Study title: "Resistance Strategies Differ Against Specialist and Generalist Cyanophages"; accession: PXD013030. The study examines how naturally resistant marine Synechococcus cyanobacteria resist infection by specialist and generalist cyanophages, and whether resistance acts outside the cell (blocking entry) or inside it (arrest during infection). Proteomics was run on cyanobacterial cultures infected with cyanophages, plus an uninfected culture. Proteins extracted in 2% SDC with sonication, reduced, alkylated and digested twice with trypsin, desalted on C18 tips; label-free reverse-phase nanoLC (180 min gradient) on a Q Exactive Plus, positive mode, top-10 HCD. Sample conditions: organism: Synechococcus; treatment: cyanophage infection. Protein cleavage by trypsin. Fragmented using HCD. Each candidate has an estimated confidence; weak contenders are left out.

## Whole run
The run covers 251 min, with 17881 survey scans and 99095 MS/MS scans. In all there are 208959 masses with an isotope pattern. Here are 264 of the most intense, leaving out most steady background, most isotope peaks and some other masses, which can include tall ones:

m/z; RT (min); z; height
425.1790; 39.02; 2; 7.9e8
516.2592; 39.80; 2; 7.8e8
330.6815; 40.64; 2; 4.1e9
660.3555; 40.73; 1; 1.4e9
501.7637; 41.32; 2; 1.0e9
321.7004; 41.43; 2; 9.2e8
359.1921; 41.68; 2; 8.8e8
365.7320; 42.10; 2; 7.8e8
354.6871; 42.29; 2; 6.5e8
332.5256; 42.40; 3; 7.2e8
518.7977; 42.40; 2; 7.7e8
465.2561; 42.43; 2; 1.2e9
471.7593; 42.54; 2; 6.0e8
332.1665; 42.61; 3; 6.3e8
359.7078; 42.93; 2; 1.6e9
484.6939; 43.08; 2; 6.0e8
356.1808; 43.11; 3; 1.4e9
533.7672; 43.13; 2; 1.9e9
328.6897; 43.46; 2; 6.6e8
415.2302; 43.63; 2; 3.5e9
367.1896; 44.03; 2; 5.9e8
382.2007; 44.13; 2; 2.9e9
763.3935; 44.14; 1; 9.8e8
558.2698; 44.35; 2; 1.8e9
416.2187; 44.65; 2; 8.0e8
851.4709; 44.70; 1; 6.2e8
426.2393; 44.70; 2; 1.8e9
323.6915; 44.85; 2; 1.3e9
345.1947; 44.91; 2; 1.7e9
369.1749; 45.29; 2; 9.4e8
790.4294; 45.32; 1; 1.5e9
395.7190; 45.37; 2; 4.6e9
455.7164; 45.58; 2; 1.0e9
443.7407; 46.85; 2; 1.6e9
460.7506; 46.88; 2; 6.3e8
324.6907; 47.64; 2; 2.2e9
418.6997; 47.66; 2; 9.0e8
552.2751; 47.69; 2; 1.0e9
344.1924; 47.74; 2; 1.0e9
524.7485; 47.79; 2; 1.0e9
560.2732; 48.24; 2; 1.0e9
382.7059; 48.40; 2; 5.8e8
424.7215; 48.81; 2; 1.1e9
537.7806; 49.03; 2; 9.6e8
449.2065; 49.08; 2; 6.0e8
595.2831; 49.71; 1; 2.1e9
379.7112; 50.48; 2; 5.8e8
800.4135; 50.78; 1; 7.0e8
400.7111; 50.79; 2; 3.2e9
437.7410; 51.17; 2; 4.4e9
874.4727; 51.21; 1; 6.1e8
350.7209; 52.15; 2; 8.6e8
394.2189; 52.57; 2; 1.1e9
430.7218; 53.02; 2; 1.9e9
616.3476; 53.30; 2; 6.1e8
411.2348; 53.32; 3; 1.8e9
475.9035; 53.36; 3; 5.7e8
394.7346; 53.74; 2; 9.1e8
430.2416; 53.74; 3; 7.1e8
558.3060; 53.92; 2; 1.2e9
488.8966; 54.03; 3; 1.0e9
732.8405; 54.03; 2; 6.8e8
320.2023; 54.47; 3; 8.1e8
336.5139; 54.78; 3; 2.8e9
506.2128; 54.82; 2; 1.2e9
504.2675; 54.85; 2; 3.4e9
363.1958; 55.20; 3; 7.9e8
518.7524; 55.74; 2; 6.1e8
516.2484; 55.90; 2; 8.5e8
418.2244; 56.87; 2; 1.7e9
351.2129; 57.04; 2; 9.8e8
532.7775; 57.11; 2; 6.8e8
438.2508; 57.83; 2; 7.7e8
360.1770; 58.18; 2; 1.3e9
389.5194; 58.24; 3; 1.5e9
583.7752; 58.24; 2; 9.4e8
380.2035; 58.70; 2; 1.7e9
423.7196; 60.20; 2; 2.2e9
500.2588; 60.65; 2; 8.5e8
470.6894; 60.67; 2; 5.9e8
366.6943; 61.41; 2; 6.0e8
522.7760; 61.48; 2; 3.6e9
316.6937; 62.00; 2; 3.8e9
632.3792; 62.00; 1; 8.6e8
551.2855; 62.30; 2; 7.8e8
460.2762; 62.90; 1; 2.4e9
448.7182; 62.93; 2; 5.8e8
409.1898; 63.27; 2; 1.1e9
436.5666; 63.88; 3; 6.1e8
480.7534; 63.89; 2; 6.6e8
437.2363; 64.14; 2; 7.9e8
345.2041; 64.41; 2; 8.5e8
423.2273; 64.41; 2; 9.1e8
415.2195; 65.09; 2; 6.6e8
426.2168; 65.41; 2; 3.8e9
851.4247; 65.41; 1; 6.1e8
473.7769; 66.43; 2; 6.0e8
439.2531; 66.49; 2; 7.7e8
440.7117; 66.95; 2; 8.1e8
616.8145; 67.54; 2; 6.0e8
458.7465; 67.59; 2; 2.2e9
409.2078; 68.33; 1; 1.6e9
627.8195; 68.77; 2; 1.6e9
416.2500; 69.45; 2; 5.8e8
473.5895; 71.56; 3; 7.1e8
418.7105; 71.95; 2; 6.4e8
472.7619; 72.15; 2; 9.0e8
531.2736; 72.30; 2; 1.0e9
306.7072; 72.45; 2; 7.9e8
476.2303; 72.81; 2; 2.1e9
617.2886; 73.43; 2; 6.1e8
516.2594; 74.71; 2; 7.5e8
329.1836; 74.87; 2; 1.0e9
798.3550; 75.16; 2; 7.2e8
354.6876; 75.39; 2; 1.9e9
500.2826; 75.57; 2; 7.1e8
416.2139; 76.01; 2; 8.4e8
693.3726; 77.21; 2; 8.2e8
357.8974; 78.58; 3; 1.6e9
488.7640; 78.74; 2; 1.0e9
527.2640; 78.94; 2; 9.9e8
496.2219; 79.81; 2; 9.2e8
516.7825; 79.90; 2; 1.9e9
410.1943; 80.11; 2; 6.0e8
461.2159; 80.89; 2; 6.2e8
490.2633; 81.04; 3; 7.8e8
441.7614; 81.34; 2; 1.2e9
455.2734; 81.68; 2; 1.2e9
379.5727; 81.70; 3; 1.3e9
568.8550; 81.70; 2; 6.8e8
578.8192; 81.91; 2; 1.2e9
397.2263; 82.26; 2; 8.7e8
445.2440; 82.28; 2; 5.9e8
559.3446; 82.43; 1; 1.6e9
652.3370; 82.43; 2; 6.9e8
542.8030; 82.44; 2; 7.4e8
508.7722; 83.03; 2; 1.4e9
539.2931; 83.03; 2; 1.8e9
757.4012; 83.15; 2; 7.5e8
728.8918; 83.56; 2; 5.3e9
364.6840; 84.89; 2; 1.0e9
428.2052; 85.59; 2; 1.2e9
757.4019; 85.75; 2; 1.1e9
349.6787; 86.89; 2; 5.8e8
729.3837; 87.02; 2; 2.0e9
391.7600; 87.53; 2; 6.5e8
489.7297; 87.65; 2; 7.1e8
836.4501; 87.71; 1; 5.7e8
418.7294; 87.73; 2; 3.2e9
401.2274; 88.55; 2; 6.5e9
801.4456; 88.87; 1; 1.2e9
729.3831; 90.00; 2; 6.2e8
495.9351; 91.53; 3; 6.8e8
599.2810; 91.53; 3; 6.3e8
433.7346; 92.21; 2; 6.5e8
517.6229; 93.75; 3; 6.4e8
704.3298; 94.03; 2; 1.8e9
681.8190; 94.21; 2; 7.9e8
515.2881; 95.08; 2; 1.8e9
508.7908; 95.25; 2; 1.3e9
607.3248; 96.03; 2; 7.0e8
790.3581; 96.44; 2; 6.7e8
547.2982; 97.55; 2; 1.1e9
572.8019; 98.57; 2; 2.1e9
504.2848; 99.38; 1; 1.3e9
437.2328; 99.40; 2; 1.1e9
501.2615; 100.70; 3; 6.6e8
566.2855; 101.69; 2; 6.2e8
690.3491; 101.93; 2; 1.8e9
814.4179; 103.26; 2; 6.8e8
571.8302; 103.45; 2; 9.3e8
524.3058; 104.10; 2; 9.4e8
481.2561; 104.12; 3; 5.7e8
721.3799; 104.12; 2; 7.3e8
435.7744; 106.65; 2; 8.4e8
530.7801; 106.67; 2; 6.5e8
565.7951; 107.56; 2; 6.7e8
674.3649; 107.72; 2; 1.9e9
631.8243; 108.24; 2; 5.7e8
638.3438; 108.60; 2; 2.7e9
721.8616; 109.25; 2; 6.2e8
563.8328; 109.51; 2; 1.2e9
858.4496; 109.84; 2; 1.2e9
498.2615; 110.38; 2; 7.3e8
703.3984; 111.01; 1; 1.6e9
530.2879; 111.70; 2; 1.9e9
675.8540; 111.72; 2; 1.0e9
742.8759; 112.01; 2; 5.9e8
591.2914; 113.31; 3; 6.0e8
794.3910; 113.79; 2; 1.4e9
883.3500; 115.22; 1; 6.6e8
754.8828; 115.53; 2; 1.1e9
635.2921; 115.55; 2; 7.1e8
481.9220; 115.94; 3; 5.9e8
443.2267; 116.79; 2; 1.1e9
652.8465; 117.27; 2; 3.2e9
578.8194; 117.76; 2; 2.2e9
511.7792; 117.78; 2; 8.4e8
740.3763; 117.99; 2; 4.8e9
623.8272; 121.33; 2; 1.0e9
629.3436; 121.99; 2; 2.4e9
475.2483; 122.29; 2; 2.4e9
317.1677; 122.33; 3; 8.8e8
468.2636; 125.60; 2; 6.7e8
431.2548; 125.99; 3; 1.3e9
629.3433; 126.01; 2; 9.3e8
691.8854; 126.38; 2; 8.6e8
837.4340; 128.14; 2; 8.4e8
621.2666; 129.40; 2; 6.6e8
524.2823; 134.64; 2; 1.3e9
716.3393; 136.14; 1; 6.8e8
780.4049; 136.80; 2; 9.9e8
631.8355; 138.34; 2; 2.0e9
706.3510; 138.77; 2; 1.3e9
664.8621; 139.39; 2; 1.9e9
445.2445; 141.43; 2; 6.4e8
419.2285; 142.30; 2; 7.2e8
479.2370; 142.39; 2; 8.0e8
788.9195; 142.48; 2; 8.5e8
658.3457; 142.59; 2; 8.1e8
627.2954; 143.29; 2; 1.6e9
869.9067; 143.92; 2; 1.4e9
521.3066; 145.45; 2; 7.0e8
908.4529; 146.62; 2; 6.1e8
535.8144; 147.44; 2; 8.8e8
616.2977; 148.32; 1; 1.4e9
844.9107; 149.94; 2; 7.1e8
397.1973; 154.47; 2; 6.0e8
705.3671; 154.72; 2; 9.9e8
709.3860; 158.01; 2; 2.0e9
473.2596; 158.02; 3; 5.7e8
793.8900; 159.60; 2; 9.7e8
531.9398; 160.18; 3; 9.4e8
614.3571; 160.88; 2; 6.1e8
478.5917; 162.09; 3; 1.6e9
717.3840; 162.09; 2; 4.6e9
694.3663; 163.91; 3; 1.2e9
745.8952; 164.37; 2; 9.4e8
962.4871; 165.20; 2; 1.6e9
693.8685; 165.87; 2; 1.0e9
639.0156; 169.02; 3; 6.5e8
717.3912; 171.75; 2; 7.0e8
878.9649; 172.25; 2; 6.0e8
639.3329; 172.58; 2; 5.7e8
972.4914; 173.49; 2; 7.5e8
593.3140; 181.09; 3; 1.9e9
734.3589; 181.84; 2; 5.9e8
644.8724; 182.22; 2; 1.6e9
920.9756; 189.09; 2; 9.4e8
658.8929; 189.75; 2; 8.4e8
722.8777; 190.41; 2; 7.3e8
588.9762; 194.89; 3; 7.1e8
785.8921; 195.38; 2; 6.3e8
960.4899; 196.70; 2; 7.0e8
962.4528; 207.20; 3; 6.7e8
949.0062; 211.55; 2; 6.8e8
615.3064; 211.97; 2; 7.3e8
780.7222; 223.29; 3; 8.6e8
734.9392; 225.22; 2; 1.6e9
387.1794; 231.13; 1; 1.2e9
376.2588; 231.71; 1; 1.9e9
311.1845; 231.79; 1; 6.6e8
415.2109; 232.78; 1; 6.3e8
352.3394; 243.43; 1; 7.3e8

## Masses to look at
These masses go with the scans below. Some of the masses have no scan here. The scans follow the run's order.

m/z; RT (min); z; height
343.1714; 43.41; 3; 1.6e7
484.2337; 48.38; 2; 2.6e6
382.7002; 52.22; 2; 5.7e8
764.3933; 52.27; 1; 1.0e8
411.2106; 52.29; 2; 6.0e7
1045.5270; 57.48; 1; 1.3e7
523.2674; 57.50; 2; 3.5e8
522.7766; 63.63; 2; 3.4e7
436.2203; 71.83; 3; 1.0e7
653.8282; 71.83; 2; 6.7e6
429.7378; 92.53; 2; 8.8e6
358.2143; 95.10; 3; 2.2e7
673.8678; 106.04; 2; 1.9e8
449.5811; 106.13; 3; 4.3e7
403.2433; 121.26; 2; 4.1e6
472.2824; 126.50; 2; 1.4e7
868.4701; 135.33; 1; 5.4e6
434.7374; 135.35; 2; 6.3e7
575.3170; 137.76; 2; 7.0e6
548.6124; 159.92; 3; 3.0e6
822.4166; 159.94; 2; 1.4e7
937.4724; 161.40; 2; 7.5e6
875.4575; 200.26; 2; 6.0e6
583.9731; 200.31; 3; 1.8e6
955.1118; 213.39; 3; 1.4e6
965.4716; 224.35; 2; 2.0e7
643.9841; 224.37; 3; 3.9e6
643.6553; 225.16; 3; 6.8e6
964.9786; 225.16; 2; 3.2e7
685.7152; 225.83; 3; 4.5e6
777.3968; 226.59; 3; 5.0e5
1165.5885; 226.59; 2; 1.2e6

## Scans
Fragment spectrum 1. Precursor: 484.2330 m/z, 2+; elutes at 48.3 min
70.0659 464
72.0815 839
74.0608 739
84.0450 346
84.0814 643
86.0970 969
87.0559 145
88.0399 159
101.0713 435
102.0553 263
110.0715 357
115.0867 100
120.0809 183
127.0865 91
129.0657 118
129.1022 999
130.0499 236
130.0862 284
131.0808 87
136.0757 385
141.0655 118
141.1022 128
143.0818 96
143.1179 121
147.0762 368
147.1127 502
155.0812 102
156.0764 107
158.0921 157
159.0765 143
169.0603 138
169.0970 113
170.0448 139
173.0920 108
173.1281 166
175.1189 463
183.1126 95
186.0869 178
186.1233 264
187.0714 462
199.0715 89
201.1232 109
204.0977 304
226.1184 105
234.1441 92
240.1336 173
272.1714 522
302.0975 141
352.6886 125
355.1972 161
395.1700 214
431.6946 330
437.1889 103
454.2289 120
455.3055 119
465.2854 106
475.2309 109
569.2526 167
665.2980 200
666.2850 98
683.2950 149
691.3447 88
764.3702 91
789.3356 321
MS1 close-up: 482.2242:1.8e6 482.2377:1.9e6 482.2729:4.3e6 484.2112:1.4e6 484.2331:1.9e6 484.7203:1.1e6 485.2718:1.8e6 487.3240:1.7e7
First choice: NANHVEVGQ - near certain, 98%
Assigned peaks:
147.08	y1
204.10	y2
186.09	b2
437.19	b4
665.30	b6
764.37	b7
129.07	y1-H2O
130.05	y1-NH3
187.07	y2-NH3
169.06	b2-NH3
87.06	a1
158.09	a2
475.23	prec-H2O²⁺
72.08	imm(V)
84.05	imm(E-H2O)
101.07	imm(Q)
102.06	imm(E)
110.07	imm(H)

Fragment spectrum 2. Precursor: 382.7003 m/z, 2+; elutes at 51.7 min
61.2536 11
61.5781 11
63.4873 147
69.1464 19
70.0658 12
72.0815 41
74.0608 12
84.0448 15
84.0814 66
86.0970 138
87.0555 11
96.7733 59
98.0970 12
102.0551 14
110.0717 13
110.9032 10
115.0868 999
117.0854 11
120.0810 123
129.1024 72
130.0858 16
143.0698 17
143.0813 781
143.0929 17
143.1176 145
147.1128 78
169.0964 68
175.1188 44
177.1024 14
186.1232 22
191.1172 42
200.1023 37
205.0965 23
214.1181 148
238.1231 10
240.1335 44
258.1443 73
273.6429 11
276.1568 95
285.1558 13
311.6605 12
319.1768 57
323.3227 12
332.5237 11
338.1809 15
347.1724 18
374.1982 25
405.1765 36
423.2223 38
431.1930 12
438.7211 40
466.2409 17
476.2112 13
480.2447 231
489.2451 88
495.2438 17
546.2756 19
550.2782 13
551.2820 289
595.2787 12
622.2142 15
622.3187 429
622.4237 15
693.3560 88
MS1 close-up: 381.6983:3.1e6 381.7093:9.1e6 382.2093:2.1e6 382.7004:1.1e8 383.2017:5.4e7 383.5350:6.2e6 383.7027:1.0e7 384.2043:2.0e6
First choice: AAAAGFEK - near certain, 99%
Assigned peaks:
147.11	y1
276.16	y2
423.22	y3
480.24	y4
551.28	y5
622.32	y6
311.66	y6²⁺
693.36	y7
143.08	b2
214.12	b3
285.16	b4
489.25	b6
129.10	y1-H2O
130.09	y1-NH3
258.14	y2-H2O
115.09	a2
186.12	a3
177.10	int GF-CO
200.10	int AAG
205.10	int GF
347.17	int AAGF
405.18	int AGFE
84.04	imm(E-H2O)
84.08	imm(K-NH3)
102.06	imm(E)
120.08	imm(F)

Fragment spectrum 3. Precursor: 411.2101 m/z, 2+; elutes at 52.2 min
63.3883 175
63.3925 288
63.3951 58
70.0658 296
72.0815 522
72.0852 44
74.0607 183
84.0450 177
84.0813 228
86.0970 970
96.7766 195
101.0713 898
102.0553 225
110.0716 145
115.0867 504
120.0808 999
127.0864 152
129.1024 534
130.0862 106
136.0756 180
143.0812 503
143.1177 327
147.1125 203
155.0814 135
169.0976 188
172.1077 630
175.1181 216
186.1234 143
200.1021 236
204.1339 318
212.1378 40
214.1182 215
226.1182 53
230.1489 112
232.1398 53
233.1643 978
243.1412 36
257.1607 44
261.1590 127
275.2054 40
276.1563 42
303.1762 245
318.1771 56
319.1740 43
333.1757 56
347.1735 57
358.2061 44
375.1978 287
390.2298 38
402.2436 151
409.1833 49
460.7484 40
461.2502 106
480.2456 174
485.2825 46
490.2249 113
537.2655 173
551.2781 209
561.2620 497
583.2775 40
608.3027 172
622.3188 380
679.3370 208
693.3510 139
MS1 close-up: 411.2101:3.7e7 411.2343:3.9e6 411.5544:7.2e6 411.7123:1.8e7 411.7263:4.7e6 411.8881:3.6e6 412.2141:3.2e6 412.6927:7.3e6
Compared with scan 2, this peptide measures about 57.02 Da heavier. Shared peaks include that scan's b2, b3 and y1. Moved by the same mass: that scan's y2 to 333.18, y3 to 480.25, y4 to 537.27, y5 to 608.30, y6 to 679.34.
First choice: AAAAGFE[Carbamidomethyl]K - likely, 65%; or [Carbamidomethyl]-AAAAGFEK - long shot, 10%
Assigned peaks (first sequence):
147.11	y1
333.18	y2
480.25	y3
537.27	y4
608.30	y5
679.34	y6
143.08	b2
214.12	b3
129.10	y1-H2O
130.09	y1-NH3
115.09	a2
186.12	a3
200.10	int AAG
347.17	int AAGF
84.08	imm(K-NH3)
120.08	imm(F)

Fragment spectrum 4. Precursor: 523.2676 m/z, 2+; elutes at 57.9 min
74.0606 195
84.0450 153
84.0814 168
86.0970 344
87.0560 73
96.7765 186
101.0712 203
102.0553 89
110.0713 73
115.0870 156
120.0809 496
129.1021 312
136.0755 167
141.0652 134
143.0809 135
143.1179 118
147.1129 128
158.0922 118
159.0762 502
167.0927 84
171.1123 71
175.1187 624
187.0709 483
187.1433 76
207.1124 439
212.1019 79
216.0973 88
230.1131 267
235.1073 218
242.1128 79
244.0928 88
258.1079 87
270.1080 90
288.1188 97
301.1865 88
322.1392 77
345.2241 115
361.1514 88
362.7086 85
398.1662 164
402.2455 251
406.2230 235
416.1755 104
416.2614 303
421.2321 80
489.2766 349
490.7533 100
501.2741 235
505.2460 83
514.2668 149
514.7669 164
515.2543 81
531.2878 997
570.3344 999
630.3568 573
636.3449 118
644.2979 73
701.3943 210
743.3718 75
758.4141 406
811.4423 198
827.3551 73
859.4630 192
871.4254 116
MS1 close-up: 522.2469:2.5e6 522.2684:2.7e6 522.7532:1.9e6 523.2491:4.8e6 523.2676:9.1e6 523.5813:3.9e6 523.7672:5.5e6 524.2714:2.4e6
First choice: GETGAVN[Deamidated]AAVR - near certain, 99%
Assigned peaks:
175.12	y1
345.22	y3
416.26	y4
531.29	y5
630.36	y6
701.39	y7
758.41	y8
859.46	y9
187.07	b2
288.12	b3
416.18	b5
158.09	y1-NH3
421.23	y9-H2O²⁺
270.11	b3-H2O
398.17	b5-H2O
159.08	a2
514.27	prec-H2O²⁺
115.09	int AA-CO
143.08	int AA
143.12	int AV-CO
171.11	int AV
212.10	int TGA-H2O
230.11	int TGA
258.11	int N[Deamidated]AA
74.06	imm(T)
84.05	imm(E-H2O)
102.06	imm(E)
514.77	prec-H2O²⁺+i

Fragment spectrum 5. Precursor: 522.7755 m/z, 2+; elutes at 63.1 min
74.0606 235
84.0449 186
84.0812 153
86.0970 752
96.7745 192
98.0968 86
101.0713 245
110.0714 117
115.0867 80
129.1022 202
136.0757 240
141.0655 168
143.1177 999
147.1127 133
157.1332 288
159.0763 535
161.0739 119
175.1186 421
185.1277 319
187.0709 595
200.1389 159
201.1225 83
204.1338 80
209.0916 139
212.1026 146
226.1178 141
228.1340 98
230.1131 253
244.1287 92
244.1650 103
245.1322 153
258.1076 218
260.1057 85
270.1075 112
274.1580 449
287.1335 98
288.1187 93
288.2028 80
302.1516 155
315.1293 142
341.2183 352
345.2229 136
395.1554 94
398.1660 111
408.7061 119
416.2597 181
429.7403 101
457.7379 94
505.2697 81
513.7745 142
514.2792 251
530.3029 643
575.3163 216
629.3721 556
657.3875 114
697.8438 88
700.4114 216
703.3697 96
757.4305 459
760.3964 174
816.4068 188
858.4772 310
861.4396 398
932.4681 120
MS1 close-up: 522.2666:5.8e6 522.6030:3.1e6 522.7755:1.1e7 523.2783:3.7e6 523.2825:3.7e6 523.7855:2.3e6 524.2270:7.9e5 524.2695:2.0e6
Compared with scan 4, the neutral mass is about 0.98 Da lighter. Recurring here: scan 4's b2, b3, y1, y3 and y4. Moved by the same mass: scan 4's y5 to 530.30, y6 to 629.37, y7 to 700.41, y8 to 757.43, y9 to 858.48.
First choice: GETGAVNAAVR - near certain, 99%
Assigned peaks:
175.12	y1
345.22	y3
416.26	y4
530.30	y5
629.37	y6
700.41	y7
757.43	y8
858.48	y9
429.74	y9²⁺
187.07	b2
288.12	b3
270.11	b3-H2O
398.17	b5-H2O
159.08	a2
212.10	int TGA-H2O
228.13	int GAV
230.11	int TGA
74.06	imm(T)
84.04	imm(E-H2O)

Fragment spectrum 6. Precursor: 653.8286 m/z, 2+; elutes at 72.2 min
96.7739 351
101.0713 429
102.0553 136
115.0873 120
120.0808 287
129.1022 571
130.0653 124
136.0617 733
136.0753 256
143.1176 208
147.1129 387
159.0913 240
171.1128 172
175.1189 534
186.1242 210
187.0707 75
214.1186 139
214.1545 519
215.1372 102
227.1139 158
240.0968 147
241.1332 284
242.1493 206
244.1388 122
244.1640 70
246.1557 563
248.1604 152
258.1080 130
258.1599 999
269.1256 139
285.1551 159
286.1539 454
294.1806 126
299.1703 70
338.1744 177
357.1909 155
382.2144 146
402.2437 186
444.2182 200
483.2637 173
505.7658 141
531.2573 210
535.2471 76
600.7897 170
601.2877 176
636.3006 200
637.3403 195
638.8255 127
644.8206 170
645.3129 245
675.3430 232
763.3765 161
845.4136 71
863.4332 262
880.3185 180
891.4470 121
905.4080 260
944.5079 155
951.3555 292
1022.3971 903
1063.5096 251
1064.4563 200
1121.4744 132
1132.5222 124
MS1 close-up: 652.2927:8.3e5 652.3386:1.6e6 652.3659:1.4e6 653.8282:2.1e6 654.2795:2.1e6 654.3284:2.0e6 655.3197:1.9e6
First choice: SRAEGFGAEVQR - very likely, 90%
Assigned peaks:
175.12	y1
402.24	y3
863.43	y8
1063.51	y10
244.14	b2
444.22	b4
905.41	b9
1132.52	b11
845.41	y8-H2O
227.11	b2-NH3
644.82	prec-H2O²⁺
645.31	prec-NH3²⁺
240.10	int AEG-H2O
258.11	int AEG
101.07	imm(Q)
102.06	imm(E)
120.08	imm(F)

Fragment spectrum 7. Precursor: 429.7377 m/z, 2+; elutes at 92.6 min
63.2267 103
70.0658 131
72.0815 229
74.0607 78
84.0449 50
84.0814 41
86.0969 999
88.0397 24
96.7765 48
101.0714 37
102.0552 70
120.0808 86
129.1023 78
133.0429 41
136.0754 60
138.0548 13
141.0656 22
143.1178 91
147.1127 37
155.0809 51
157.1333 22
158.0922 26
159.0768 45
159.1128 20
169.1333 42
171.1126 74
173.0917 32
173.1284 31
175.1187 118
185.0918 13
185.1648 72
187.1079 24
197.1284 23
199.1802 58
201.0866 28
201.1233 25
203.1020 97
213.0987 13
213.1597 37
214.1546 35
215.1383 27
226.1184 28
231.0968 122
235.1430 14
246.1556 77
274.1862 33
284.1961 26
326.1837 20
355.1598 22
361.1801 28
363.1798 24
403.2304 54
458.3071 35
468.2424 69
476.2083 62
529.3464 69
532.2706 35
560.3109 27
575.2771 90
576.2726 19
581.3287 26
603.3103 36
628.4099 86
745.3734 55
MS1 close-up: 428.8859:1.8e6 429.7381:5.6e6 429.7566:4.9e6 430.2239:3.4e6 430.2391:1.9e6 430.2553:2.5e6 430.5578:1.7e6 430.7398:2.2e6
First choice: LGLVDDAR - very likely, 95%
Assigned peaks:
175.12	y1
246.16	y2
361.18	y3
476.21	y4
575.28	y5
171.11	b2
284.20	b3
158.09	y1-NH3
143.12	a2
185.16	int LV-CO
213.16	int LV
72.08	imm(V)
86.10	imm(L/I)
88.04	imm(D)

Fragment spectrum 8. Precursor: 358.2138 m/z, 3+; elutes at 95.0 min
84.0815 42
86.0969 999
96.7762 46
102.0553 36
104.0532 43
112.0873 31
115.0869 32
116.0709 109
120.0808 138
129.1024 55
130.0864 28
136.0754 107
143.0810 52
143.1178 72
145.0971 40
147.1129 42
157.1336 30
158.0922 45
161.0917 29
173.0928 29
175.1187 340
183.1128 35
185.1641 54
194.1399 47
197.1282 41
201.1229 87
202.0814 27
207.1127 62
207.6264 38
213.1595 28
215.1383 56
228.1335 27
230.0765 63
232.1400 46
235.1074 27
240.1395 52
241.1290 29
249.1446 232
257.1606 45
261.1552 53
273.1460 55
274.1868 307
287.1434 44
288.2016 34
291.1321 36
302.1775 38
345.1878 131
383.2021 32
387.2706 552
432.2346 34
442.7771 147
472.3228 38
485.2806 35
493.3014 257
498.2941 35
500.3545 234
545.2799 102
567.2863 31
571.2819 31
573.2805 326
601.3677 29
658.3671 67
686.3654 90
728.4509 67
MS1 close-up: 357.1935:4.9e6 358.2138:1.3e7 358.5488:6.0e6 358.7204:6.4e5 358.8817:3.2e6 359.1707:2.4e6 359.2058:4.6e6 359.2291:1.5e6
First choice: STRPMLLVR - near certain, 99%
Assigned peaks:
175.12	y1
274.19	y2
387.27	y3
194.14	y3²⁺
500.35	y4
728.45	y6
442.78	y7²⁺
493.30	y8²⁺
345.19	b3
573.28	b5
287.14	b5²⁺
686.37	b6
158.09	y1-NH3
257.16	y2-NH3
161.09	a2
658.37	a6
185.16	int LV-CO
213.16	int LV
86.10	imm(L/I)
104.05	imm(M)
112.09	imm(R-NH3)

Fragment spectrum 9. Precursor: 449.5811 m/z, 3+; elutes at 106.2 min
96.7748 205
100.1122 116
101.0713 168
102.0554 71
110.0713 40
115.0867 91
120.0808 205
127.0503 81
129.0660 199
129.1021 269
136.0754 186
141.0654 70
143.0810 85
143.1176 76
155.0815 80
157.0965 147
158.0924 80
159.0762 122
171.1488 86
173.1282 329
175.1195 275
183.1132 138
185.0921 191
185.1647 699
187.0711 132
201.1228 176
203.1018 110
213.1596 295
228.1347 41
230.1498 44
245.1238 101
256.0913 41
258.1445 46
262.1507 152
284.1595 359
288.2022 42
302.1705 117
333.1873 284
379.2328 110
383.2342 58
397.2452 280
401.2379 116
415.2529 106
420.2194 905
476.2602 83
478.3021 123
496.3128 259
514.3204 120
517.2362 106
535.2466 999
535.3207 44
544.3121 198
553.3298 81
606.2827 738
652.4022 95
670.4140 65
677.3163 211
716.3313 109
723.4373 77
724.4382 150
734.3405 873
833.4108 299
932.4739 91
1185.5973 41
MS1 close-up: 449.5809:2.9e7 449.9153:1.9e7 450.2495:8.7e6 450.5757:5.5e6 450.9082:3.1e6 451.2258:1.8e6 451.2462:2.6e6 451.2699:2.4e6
First choice: VITTVVGAADSASR - near certain, 99%
Assigned peaks:
175.12	y1
262.15	y2
333.19	y3
420.22	y4
535.25	y5
606.28	y6
677.32	y7
734.34	y8
833.41	y9
932.47	y10
213.16	b2
415.25	b4
514.32	b5
670.41	b7
158.09	y1-NH3
245.12	y2-NH3
517.24	y5-H2O
716.33	y8-H2O
397.25	b4-H2O
496.31	b5-H2O
652.40	b7-H2O
723.44	b8-H2O
185.16	a2
101.07	int GA-CO
115.09	int AA-CO
129.07	int GA
129.10	int VG-CO
141.07	int SA-H2O
143.08	int AA
157.10	int VG
159.08	int SA
173.13	int TV-CO
183.11	int TV-H2O
185.09	int TT-H2O
187.07	int AD
201.12	int TV
203.10	int TT
228.13	int VGA
284.16	int TTV-H2O
302.17	int TTV
401.24	int TTVV

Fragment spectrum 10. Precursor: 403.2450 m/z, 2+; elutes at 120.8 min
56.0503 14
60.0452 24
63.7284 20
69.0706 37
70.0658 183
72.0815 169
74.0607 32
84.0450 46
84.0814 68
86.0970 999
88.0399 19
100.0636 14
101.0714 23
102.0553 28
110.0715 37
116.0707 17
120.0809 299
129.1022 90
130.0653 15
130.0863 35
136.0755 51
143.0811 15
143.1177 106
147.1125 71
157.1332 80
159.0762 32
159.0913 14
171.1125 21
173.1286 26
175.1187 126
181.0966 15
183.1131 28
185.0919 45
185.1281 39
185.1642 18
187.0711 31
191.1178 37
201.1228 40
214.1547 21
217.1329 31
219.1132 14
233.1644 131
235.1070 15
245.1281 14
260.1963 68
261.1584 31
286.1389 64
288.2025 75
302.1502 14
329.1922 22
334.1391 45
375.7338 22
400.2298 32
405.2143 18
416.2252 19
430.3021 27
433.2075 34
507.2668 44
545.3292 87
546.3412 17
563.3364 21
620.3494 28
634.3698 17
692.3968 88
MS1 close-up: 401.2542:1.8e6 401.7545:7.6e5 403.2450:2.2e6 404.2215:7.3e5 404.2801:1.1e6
First choice: IFDAVIK - likely, 75%
Assigned peaks:
147.11	y1
260.20	y2
430.30	y4
545.33	y5
692.40	y6
261.16	b2
129.10	y1-H2O
130.09	y1-NH3
233.16	a2
143.12	int AV-CO
159.08	int DA-CO
171.11	int AV
187.07	int DA
286.14	int DAV
334.14	int FDA
433.21	int FDAV
72.08	imm(V)
84.08	imm(K-NH3)
86.10	imm(L/I)
88.04	imm(D)
120.08	imm(F)

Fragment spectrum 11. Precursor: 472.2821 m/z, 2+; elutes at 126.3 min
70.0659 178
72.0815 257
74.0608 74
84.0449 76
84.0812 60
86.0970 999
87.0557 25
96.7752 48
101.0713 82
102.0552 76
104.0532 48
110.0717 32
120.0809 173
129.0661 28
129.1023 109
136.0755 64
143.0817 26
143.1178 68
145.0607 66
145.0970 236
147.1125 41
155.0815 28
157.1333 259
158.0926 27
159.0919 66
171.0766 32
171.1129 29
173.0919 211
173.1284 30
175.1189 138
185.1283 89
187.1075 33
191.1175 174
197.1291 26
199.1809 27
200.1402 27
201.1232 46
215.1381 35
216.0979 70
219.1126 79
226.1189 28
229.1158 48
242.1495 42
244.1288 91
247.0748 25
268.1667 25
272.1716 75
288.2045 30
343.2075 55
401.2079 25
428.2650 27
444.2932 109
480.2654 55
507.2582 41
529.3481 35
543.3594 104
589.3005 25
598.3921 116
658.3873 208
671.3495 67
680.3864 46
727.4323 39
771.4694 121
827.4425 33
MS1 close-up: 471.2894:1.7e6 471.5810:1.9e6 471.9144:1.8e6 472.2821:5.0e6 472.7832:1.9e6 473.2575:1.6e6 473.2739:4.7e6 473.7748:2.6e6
First choice: TLAELQLR - likely, 65%
Assigned peaks:
175.12	y1
288.20	y2
529.35	y4
658.39	y5
215.14	b2
158.09	y1-NH3
197.13	b2-H2O
268.17	b3-H2O
74.06	a1
84.04	imm(E-H2O)
86.10	imm(L/I)
101.07	imm(Q)
102.06	imm(E)

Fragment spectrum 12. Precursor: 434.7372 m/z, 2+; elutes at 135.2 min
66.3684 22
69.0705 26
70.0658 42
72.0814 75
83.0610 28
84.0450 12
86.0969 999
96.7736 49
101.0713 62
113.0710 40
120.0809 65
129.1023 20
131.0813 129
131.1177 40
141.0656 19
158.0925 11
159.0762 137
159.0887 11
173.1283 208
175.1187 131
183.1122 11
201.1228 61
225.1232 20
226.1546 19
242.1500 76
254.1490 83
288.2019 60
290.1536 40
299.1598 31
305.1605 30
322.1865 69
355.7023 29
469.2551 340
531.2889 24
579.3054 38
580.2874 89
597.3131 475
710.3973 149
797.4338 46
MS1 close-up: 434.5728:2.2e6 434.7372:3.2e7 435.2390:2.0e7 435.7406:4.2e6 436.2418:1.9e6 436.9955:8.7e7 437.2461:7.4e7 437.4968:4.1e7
First choice: ASIQFFR - near certain, 99%
Assigned peaks:
175.12	y1
322.19	y2
469.26	y3
597.31	y4
299.16	y4²⁺
710.40	y5
355.70	y5²⁺
797.43	y6
159.08	b2
158.09	y1-NH3
305.16	y2-NH3
579.31	y4-H2O
580.29	y4-NH3
141.07	b2-H2O
254.15	b3-H2O
131.08	a2
173.13	int SI-CO
183.11	int SI-H2O
201.12	int SI
242.15	int IQ
84.05	imm(Q-NH3)
86.10	imm(L/I)
101.07	imm(Q)
120.08	imm(F)

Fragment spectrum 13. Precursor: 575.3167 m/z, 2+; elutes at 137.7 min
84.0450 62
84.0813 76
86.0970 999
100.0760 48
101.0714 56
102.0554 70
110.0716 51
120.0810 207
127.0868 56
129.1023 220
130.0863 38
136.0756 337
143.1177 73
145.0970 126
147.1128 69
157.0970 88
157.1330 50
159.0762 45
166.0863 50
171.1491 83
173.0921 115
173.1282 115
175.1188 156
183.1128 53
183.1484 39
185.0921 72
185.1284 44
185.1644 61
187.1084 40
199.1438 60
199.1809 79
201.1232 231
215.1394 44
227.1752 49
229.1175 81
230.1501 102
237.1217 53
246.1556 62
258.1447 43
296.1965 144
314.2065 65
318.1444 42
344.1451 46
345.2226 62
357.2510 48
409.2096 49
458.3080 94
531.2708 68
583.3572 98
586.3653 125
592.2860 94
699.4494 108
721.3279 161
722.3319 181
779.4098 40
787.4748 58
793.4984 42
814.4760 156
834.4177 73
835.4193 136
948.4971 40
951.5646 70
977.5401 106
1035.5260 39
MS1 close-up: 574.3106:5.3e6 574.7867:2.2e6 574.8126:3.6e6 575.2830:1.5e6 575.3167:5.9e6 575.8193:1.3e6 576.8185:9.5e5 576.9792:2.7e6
First choice: ATYDLQLVAR - near certain, 99%
Assigned peaks:
175.12	y1
246.16	y2
345.22	y3
458.31	y4
586.37	y5
699.45	y6
814.48	y7
977.54	y8
173.09	b2
318.14	b3-H2O
145.10	a2
84.05	imm(Q-NH3)
86.10	imm(L/I)
101.07	imm(Q)
136.08	imm(Y)

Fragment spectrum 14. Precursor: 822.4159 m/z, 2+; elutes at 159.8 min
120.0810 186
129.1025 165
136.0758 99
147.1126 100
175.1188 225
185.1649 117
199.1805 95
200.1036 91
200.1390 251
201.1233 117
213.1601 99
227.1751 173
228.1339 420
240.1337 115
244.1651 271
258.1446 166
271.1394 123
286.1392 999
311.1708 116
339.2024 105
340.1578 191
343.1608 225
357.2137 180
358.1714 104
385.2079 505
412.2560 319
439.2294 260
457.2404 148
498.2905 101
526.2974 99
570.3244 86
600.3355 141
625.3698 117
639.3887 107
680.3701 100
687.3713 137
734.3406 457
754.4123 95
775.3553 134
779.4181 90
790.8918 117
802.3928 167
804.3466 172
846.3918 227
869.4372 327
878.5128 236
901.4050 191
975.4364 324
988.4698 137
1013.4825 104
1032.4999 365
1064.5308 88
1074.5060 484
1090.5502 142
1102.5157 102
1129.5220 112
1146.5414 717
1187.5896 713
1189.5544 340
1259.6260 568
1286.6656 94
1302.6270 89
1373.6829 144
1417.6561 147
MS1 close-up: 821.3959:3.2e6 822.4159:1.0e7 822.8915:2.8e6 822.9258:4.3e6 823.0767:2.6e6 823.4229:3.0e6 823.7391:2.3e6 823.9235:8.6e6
First choice: AAQSVIVEAEQEVDR - near certain, 99%
Assigned peaks:
175.12	y1
775.36	y6
846.39	y7
975.44	y8
1074.51	y9
1187.59	y10
1286.67	y11
1373.68	y12
271.14	b3
358.17	b4
457.24	b5
570.32	b6
340.16	b4-H2O
439.23	b5-H2O

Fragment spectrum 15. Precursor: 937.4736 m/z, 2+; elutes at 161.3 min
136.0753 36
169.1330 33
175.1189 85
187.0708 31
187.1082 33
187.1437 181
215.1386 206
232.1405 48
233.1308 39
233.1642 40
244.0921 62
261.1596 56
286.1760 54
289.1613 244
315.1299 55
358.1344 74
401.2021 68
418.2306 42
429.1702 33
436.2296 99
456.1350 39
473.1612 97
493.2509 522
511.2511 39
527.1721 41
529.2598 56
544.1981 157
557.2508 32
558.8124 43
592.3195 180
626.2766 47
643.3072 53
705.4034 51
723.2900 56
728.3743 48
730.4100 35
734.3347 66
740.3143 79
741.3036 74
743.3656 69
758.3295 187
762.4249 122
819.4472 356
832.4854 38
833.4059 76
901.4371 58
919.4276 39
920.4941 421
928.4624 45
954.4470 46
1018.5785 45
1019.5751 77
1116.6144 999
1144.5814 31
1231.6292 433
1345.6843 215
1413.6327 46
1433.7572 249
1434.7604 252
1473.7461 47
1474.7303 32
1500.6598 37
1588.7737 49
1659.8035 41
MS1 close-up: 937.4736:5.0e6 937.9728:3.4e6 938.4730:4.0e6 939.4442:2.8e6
First choice: TLADQNDPVTGGLVGFGGR - near certain, 99%
Assigned peaks:
175.12	y1
232.14	y2
289.16	y3
436.23	y4
493.25	y5
592.32	y6
705.40	y7
762.42	y8
819.45	y9
920.49	y10
1116.61	y12
558.81	y12²⁺
1345.68	y14
1473.75	y15
1588.77	y16
1659.80	y17
215.14	b2
286.18	b3
401.20	b4
529.26	b5
643.31	b6
758.33	b7
954.45	b9
728.37	y15-H2O²⁺
511.25	b5-H2O
626.28	b6-NH3
740.31	b7-H2O
741.30	b7-NH3
187.14	a2
928.46	prec-H2O²⁺
187.07	int AD
244.09	int DQ
315.13	int ADQ
358.13	int DQN
429.17	int ADQN
473.16	int DQND

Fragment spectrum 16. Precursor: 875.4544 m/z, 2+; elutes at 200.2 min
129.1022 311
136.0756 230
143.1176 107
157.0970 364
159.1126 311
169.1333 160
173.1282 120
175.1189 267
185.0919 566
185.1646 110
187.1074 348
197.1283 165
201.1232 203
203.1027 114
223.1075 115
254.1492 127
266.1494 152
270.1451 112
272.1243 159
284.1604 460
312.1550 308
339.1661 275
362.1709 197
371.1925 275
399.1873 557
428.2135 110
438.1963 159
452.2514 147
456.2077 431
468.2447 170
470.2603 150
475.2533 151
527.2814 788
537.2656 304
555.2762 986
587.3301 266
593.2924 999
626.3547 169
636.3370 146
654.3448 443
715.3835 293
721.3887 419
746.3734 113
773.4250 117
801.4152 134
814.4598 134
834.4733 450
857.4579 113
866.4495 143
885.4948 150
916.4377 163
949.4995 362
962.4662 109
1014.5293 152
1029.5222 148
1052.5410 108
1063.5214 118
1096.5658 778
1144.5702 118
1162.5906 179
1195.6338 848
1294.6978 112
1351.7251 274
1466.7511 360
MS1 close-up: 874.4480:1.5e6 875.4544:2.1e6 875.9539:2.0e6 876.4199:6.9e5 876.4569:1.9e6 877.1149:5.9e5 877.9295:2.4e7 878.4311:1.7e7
First choice: SPVDGVVFDLKPTATGF - near certain, 99%
Assigned peaks:
223.11	y2
593.29	y6
721.39	y7
834.47	y8
949.50	y9
475.25	y9²⁺
1096.57	y10
1195.63	y11
1294.70	y12
1351.73	y13
1466.75	y14
185.09	b2
284.16	b3
399.19	b4
456.21	b5
555.28	b6
654.34	b7
801.42	b8
916.44	b9
1029.52	b10
266.15	b3-H2O
438.20	b5-H2O
537.27	b6-H2O
636.34	b7-H2O
157.10	a2
371.19	a4
428.21	a5
527.28	a6
626.35	a7
866.45	prec-H2O²⁺
169.13	int PV-CO
197.13	int PV
270.15	int PTA
272.12	int VDG
312.16	int PVD
362.17	int VFD
468.24	int PVDGV

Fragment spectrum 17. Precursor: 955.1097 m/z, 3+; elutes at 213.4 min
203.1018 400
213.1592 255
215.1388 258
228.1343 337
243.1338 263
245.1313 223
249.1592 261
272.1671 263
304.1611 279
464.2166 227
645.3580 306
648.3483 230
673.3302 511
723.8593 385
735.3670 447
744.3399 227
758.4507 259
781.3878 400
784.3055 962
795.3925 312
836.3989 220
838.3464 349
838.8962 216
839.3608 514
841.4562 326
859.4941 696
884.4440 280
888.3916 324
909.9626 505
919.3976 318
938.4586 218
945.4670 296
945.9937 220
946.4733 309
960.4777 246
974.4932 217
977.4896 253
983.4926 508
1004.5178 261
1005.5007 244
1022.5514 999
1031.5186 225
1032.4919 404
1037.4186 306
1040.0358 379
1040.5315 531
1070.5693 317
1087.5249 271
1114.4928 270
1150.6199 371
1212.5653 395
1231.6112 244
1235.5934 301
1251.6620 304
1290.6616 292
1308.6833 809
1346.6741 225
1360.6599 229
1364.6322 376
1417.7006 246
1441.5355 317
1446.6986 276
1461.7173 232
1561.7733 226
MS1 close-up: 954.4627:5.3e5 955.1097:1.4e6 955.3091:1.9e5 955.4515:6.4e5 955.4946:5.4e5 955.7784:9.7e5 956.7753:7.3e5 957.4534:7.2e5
First choice: LYSNAGDSNDMASDLGTQYTLDLLER isolated at M+1 - very likely, 90%
Assigned peaks:
304.16	y2
645.36	y5
758.45	y6
859.49	y7
1022.55	y8
1150.62	y9
1251.66	y10
1308.68	y11
1037.42	b10
1441.54	b14
1290.66	y11-H2O
249.16	a2

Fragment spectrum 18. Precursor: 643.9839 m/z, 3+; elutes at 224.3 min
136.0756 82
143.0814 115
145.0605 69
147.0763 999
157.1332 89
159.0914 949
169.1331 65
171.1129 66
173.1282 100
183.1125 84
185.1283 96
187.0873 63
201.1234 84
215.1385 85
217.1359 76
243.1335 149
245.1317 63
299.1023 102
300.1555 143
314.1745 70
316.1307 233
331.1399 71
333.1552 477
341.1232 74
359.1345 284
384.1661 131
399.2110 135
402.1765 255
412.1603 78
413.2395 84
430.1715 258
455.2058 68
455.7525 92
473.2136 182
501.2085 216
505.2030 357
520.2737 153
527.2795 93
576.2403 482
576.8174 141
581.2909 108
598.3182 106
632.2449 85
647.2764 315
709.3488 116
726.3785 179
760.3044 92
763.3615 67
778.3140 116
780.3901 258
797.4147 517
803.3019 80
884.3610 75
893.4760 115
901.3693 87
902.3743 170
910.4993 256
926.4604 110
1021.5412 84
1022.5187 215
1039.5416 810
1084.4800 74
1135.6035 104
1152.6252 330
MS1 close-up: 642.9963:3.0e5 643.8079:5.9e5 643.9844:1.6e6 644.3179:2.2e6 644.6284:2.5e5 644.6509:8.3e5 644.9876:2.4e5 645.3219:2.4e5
First choice: LGELNAQALELMAAN[Deamidated]GWQ - very likely, 95%
Assigned peaks:
147.08	y1
333.16	y2
505.20	y4
576.24	y5
647.28	y6
778.31	y7
171.11	b2
300.16	b3
413.24	b4
527.28	b5
598.32	b6
726.38	b7
797.41	b8
910.50	b9
1039.54	b10
1152.63	b11
316.13	y2-NH3
581.29	b6-NH3
709.35	b7-NH3
780.39	b8-NH3
893.48	b9-NH3
1022.52	b10-NH3
1135.60	b11-NH3
143.08	int AA
157.13	int AL-CO
185.13	int AL
215.14	int EL-CO
217.14	int LM-CO
243.13	int EL
245.13	int LM
359.13	int N[Deamidated]GW
430.17	int AN[Deamidated]GW
159.09	imm(W)

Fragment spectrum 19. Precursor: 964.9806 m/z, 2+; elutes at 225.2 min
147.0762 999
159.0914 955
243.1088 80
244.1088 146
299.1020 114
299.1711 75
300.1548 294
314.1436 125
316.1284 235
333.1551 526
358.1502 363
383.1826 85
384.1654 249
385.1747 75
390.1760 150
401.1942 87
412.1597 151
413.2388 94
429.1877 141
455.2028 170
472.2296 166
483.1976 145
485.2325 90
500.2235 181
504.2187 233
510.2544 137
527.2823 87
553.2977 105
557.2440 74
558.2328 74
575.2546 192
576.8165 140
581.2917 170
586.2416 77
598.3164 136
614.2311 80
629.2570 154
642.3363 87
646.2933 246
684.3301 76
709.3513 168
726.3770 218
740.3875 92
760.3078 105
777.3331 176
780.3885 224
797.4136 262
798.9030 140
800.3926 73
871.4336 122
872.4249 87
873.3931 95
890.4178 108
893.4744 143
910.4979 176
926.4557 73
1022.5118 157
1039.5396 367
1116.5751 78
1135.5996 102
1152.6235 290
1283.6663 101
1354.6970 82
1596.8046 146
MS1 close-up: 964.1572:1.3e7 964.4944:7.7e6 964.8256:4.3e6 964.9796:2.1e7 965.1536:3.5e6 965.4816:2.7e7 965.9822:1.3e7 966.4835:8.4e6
Relative to scan 18, this peptide measures about 0.98 Da lighter. The peaks in common include scan 18's b6, b7, b8, b9, b10, b11, y1 and y2. Moved by the same mass: scan 18's y4 to 504.22, y5 to 575.25, y6 to 646.29, y7 to 777.33.
First choice: LGELNAQALELMAANGWQ - near certain, 99%
Assigned peaks:
147.08	y1
333.16	y2
390.18	y3
504.22	y4
575.25	y5
646.29	y6
777.33	y7
890.42	y8
300.15	b3
413.24	b4
527.28	b5
598.32	b6
726.38	b7
797.41	b8
910.50	b9
1039.54	b10
1152.62	b11
1283.67	b12
1354.70	b13
1596.80	b16
316.13	y2-NH3
558.23	y5-NH3
760.31	y7-NH3
873.39	y8-NH3
510.25	b5-NH3
581.29	b6-NH3
709.35	b7-NH3
780.39	b8-NH3
893.47	b9-NH3
1022.51	b10-NH3
1135.60	b11-NH3
243.11	int ANG
244.11	int GW
299.17	int LNA
314.14	int NAQ
358.15	int NGW
429.19	int ANGW
159.09	imm(W)

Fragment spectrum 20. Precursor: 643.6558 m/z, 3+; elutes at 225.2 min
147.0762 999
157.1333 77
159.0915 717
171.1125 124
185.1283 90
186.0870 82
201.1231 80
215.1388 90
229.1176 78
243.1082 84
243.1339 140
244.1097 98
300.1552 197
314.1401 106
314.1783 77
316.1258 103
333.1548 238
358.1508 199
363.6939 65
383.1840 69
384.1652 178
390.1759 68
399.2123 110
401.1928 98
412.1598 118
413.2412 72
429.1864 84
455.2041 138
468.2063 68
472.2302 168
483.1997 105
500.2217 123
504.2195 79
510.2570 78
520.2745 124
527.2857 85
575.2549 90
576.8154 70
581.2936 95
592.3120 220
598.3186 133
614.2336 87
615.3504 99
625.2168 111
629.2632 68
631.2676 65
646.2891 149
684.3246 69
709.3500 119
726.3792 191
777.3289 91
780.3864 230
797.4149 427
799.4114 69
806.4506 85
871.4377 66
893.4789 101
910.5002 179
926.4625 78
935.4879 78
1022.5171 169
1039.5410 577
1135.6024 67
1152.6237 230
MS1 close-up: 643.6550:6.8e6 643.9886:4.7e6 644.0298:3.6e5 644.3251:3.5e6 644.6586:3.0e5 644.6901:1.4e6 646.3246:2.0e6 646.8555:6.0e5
The same neutral mass as scan 19, at another charge and at about the same time. The peaks in common include that scan's b11, y1, y2, y3, y4, y5, y6 and y7.
First choice: LGELNAQALELMAANGWQ - near certain, 99%
Assigned peaks:
147.08	y1
333.15	y2
390.18	y3
504.22	y4
575.25	y5
646.29	y6
777.33	y7
171.11	b2
300.16	b3
413.24	b4
527.29	b5
598.32	b6
726.38	b7
797.41	b8
910.50	b9
1039.54	b10
1152.62	b11
316.13	y2-NH3
629.26	y6-NH3
510.26	b5-NH3
581.29	b6-NH3
709.35	b7-NH3
780.39	b8-NH3
893.48	b9-NH3
1022.52	b10-NH3
1135.60	b11-NH3
157.13	int AL-CO
185.13	int AL
186.09	int NA
215.14	int EL-CO
243.11	int ANG
243.13	int EL
244.11	int GW
358.15	int NGW
429.19	int ANGW
159.09	imm(W)

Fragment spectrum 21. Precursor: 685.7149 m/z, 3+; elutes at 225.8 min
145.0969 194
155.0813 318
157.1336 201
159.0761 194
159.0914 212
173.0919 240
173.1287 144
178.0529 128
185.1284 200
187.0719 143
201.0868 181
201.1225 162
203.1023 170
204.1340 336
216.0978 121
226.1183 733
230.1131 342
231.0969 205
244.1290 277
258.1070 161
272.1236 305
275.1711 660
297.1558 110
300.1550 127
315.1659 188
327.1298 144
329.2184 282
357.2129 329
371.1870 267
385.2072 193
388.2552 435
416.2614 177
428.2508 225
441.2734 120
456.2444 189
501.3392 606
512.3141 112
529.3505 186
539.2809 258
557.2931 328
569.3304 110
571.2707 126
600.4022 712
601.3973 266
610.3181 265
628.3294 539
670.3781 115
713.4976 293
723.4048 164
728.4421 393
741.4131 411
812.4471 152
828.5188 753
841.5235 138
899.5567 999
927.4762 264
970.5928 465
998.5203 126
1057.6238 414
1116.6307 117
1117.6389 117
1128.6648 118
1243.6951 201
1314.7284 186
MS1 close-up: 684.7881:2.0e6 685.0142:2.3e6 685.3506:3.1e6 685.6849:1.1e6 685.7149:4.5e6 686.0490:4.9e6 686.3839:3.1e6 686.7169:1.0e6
First choice: ATAIAEAIADASAADLVLIAGK - near certain, 99%
Assigned peaks:
204.13	y2
275.17	y3
388.26	y4
501.34	y5
600.40	y6
713.50	y7
828.52	y8
899.56	y9
970.59	y10
1057.62	y11
1128.66	y12
1243.70	y13
1314.73	y14
173.09	b2
244.13	b3
357.21	b4
428.25	b5
557.29	b6
628.33	b7
741.41	b8
812.45	b9
927.48	b10
998.52	b11
441.27	y9-H2O²⁺
155.08	b2-H2O
226.12	b3-H2O
539.28	b6-H2O
610.32	b7-H2O
723.40	b8-H2O
145.10	a2
329.22	a4
157.13	int AI-CO
159.08	int AS
185.13	int AI
187.07	int AD
201.09	int AE
230.11	int ASA
258.11	int ADA
272.12	int AEA
300.16	int IAD
385.21	int AIAE

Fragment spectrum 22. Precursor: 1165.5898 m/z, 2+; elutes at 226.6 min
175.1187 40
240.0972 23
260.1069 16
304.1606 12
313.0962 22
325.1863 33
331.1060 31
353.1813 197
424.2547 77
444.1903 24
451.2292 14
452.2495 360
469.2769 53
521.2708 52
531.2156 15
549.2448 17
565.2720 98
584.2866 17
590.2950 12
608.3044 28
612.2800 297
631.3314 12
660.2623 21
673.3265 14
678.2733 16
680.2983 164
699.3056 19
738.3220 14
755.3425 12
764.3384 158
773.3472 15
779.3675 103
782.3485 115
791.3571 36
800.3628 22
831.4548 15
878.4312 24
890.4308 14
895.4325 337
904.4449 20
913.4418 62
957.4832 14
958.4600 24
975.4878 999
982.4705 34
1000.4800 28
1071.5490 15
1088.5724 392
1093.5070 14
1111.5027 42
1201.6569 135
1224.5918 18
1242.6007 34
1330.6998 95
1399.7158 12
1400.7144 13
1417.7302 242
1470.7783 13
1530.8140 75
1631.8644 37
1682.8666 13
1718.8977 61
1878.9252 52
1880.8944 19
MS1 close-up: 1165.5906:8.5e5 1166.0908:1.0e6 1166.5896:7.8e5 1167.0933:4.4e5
First choice: [Gln->pyro-Glu]-QQLVC[Carbamidomethyl]STLSEILPVVDNFER - near certain, 99%
Assigned peaks:
175.12	y1
304.16	y2
451.23	y3
565.27	y4
680.30	y5
779.37	y6
878.43	y7
975.49	y8
1088.57	y9
1201.66	y10
1330.70	y11
1417.73	y12
1530.81	y13
1631.86	y14
1718.90	y15
1878.93	y16
240.10	b2
353.18	b3
452.25	b4
612.28	b5
699.31	b6
800.36	b7
913.44	b8
1000.48	b9
1242.60	b11
957.48	y8-H2O
958.46	y8-NH3
1071.55	y9-NH3
1399.72	y12-H2O
1400.71	y12-NH3
782.35	b7-H2O
895.43	b8-H2O
982.47	b9-H2O
1111.50	b10-H2O
1224.59	b11-H2O
325.19	a3
424.25	a4
584.29	a5
260.11	int VC[Carbamidomethyl]

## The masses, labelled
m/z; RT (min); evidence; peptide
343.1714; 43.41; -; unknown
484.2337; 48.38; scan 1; NANHVEVGQ
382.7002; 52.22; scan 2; AAAAGFEK
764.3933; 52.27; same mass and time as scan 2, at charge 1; AAAAGFEK
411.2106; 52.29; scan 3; AAAAGFE[Carbamidomethyl]K (uncertain)
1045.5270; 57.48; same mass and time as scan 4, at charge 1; GETGAVN[Deamidated]AAVR
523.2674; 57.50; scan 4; GETGAVN[Deamidated]AAVR
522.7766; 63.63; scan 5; GETGAVNAAVR
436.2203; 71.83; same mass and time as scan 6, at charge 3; SRAEGFGAEVQR
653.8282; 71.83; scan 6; SRAEGFGAEVQR
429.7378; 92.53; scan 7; LGLVDDAR
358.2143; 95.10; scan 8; STRPMLLVR
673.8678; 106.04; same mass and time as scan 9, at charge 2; VITTVVGAADSASR
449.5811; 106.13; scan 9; VITTVVGAADSASR
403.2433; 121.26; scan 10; IFDAVIK (uncertain)
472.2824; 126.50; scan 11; TLAELQLR (uncertain)
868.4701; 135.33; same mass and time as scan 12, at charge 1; ASIQFFR
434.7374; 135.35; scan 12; ASIQFFR
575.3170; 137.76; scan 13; ATYDLQLVAR
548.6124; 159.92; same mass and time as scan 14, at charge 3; AAQSVIVEAEQEVDR
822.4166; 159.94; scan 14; AAQSVIVEAEQEVDR
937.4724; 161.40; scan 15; TLADQNDPVTGGLVGFGGR
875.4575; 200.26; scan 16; SPVDGVVFDLKPTATGF
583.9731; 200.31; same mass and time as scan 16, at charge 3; SPVDGVVFDLKPTATGF
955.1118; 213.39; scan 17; LYSNAGDSNDMASDLGTQYTLDLLER isolated at M+1
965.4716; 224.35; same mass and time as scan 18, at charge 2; LGELNAQALELMAAN[Deamidated]GWQ
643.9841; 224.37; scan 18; LGELNAQALELMAAN[Deamidated]GWQ
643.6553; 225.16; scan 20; LGELNAQALELMAANGWQ
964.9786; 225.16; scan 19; LGELNAQALELMAANGWQ
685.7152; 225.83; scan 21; ATAIAEAIADASAADLVLIAGK
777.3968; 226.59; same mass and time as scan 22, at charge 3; [Gln->pyro-Glu]-QQLVC[Carbamidomethyl]STLSEILPVVDNFER
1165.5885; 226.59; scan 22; [Gln->pyro-Glu]-QQLVC[Carbamidomethyl]STLSEILPVVDNFER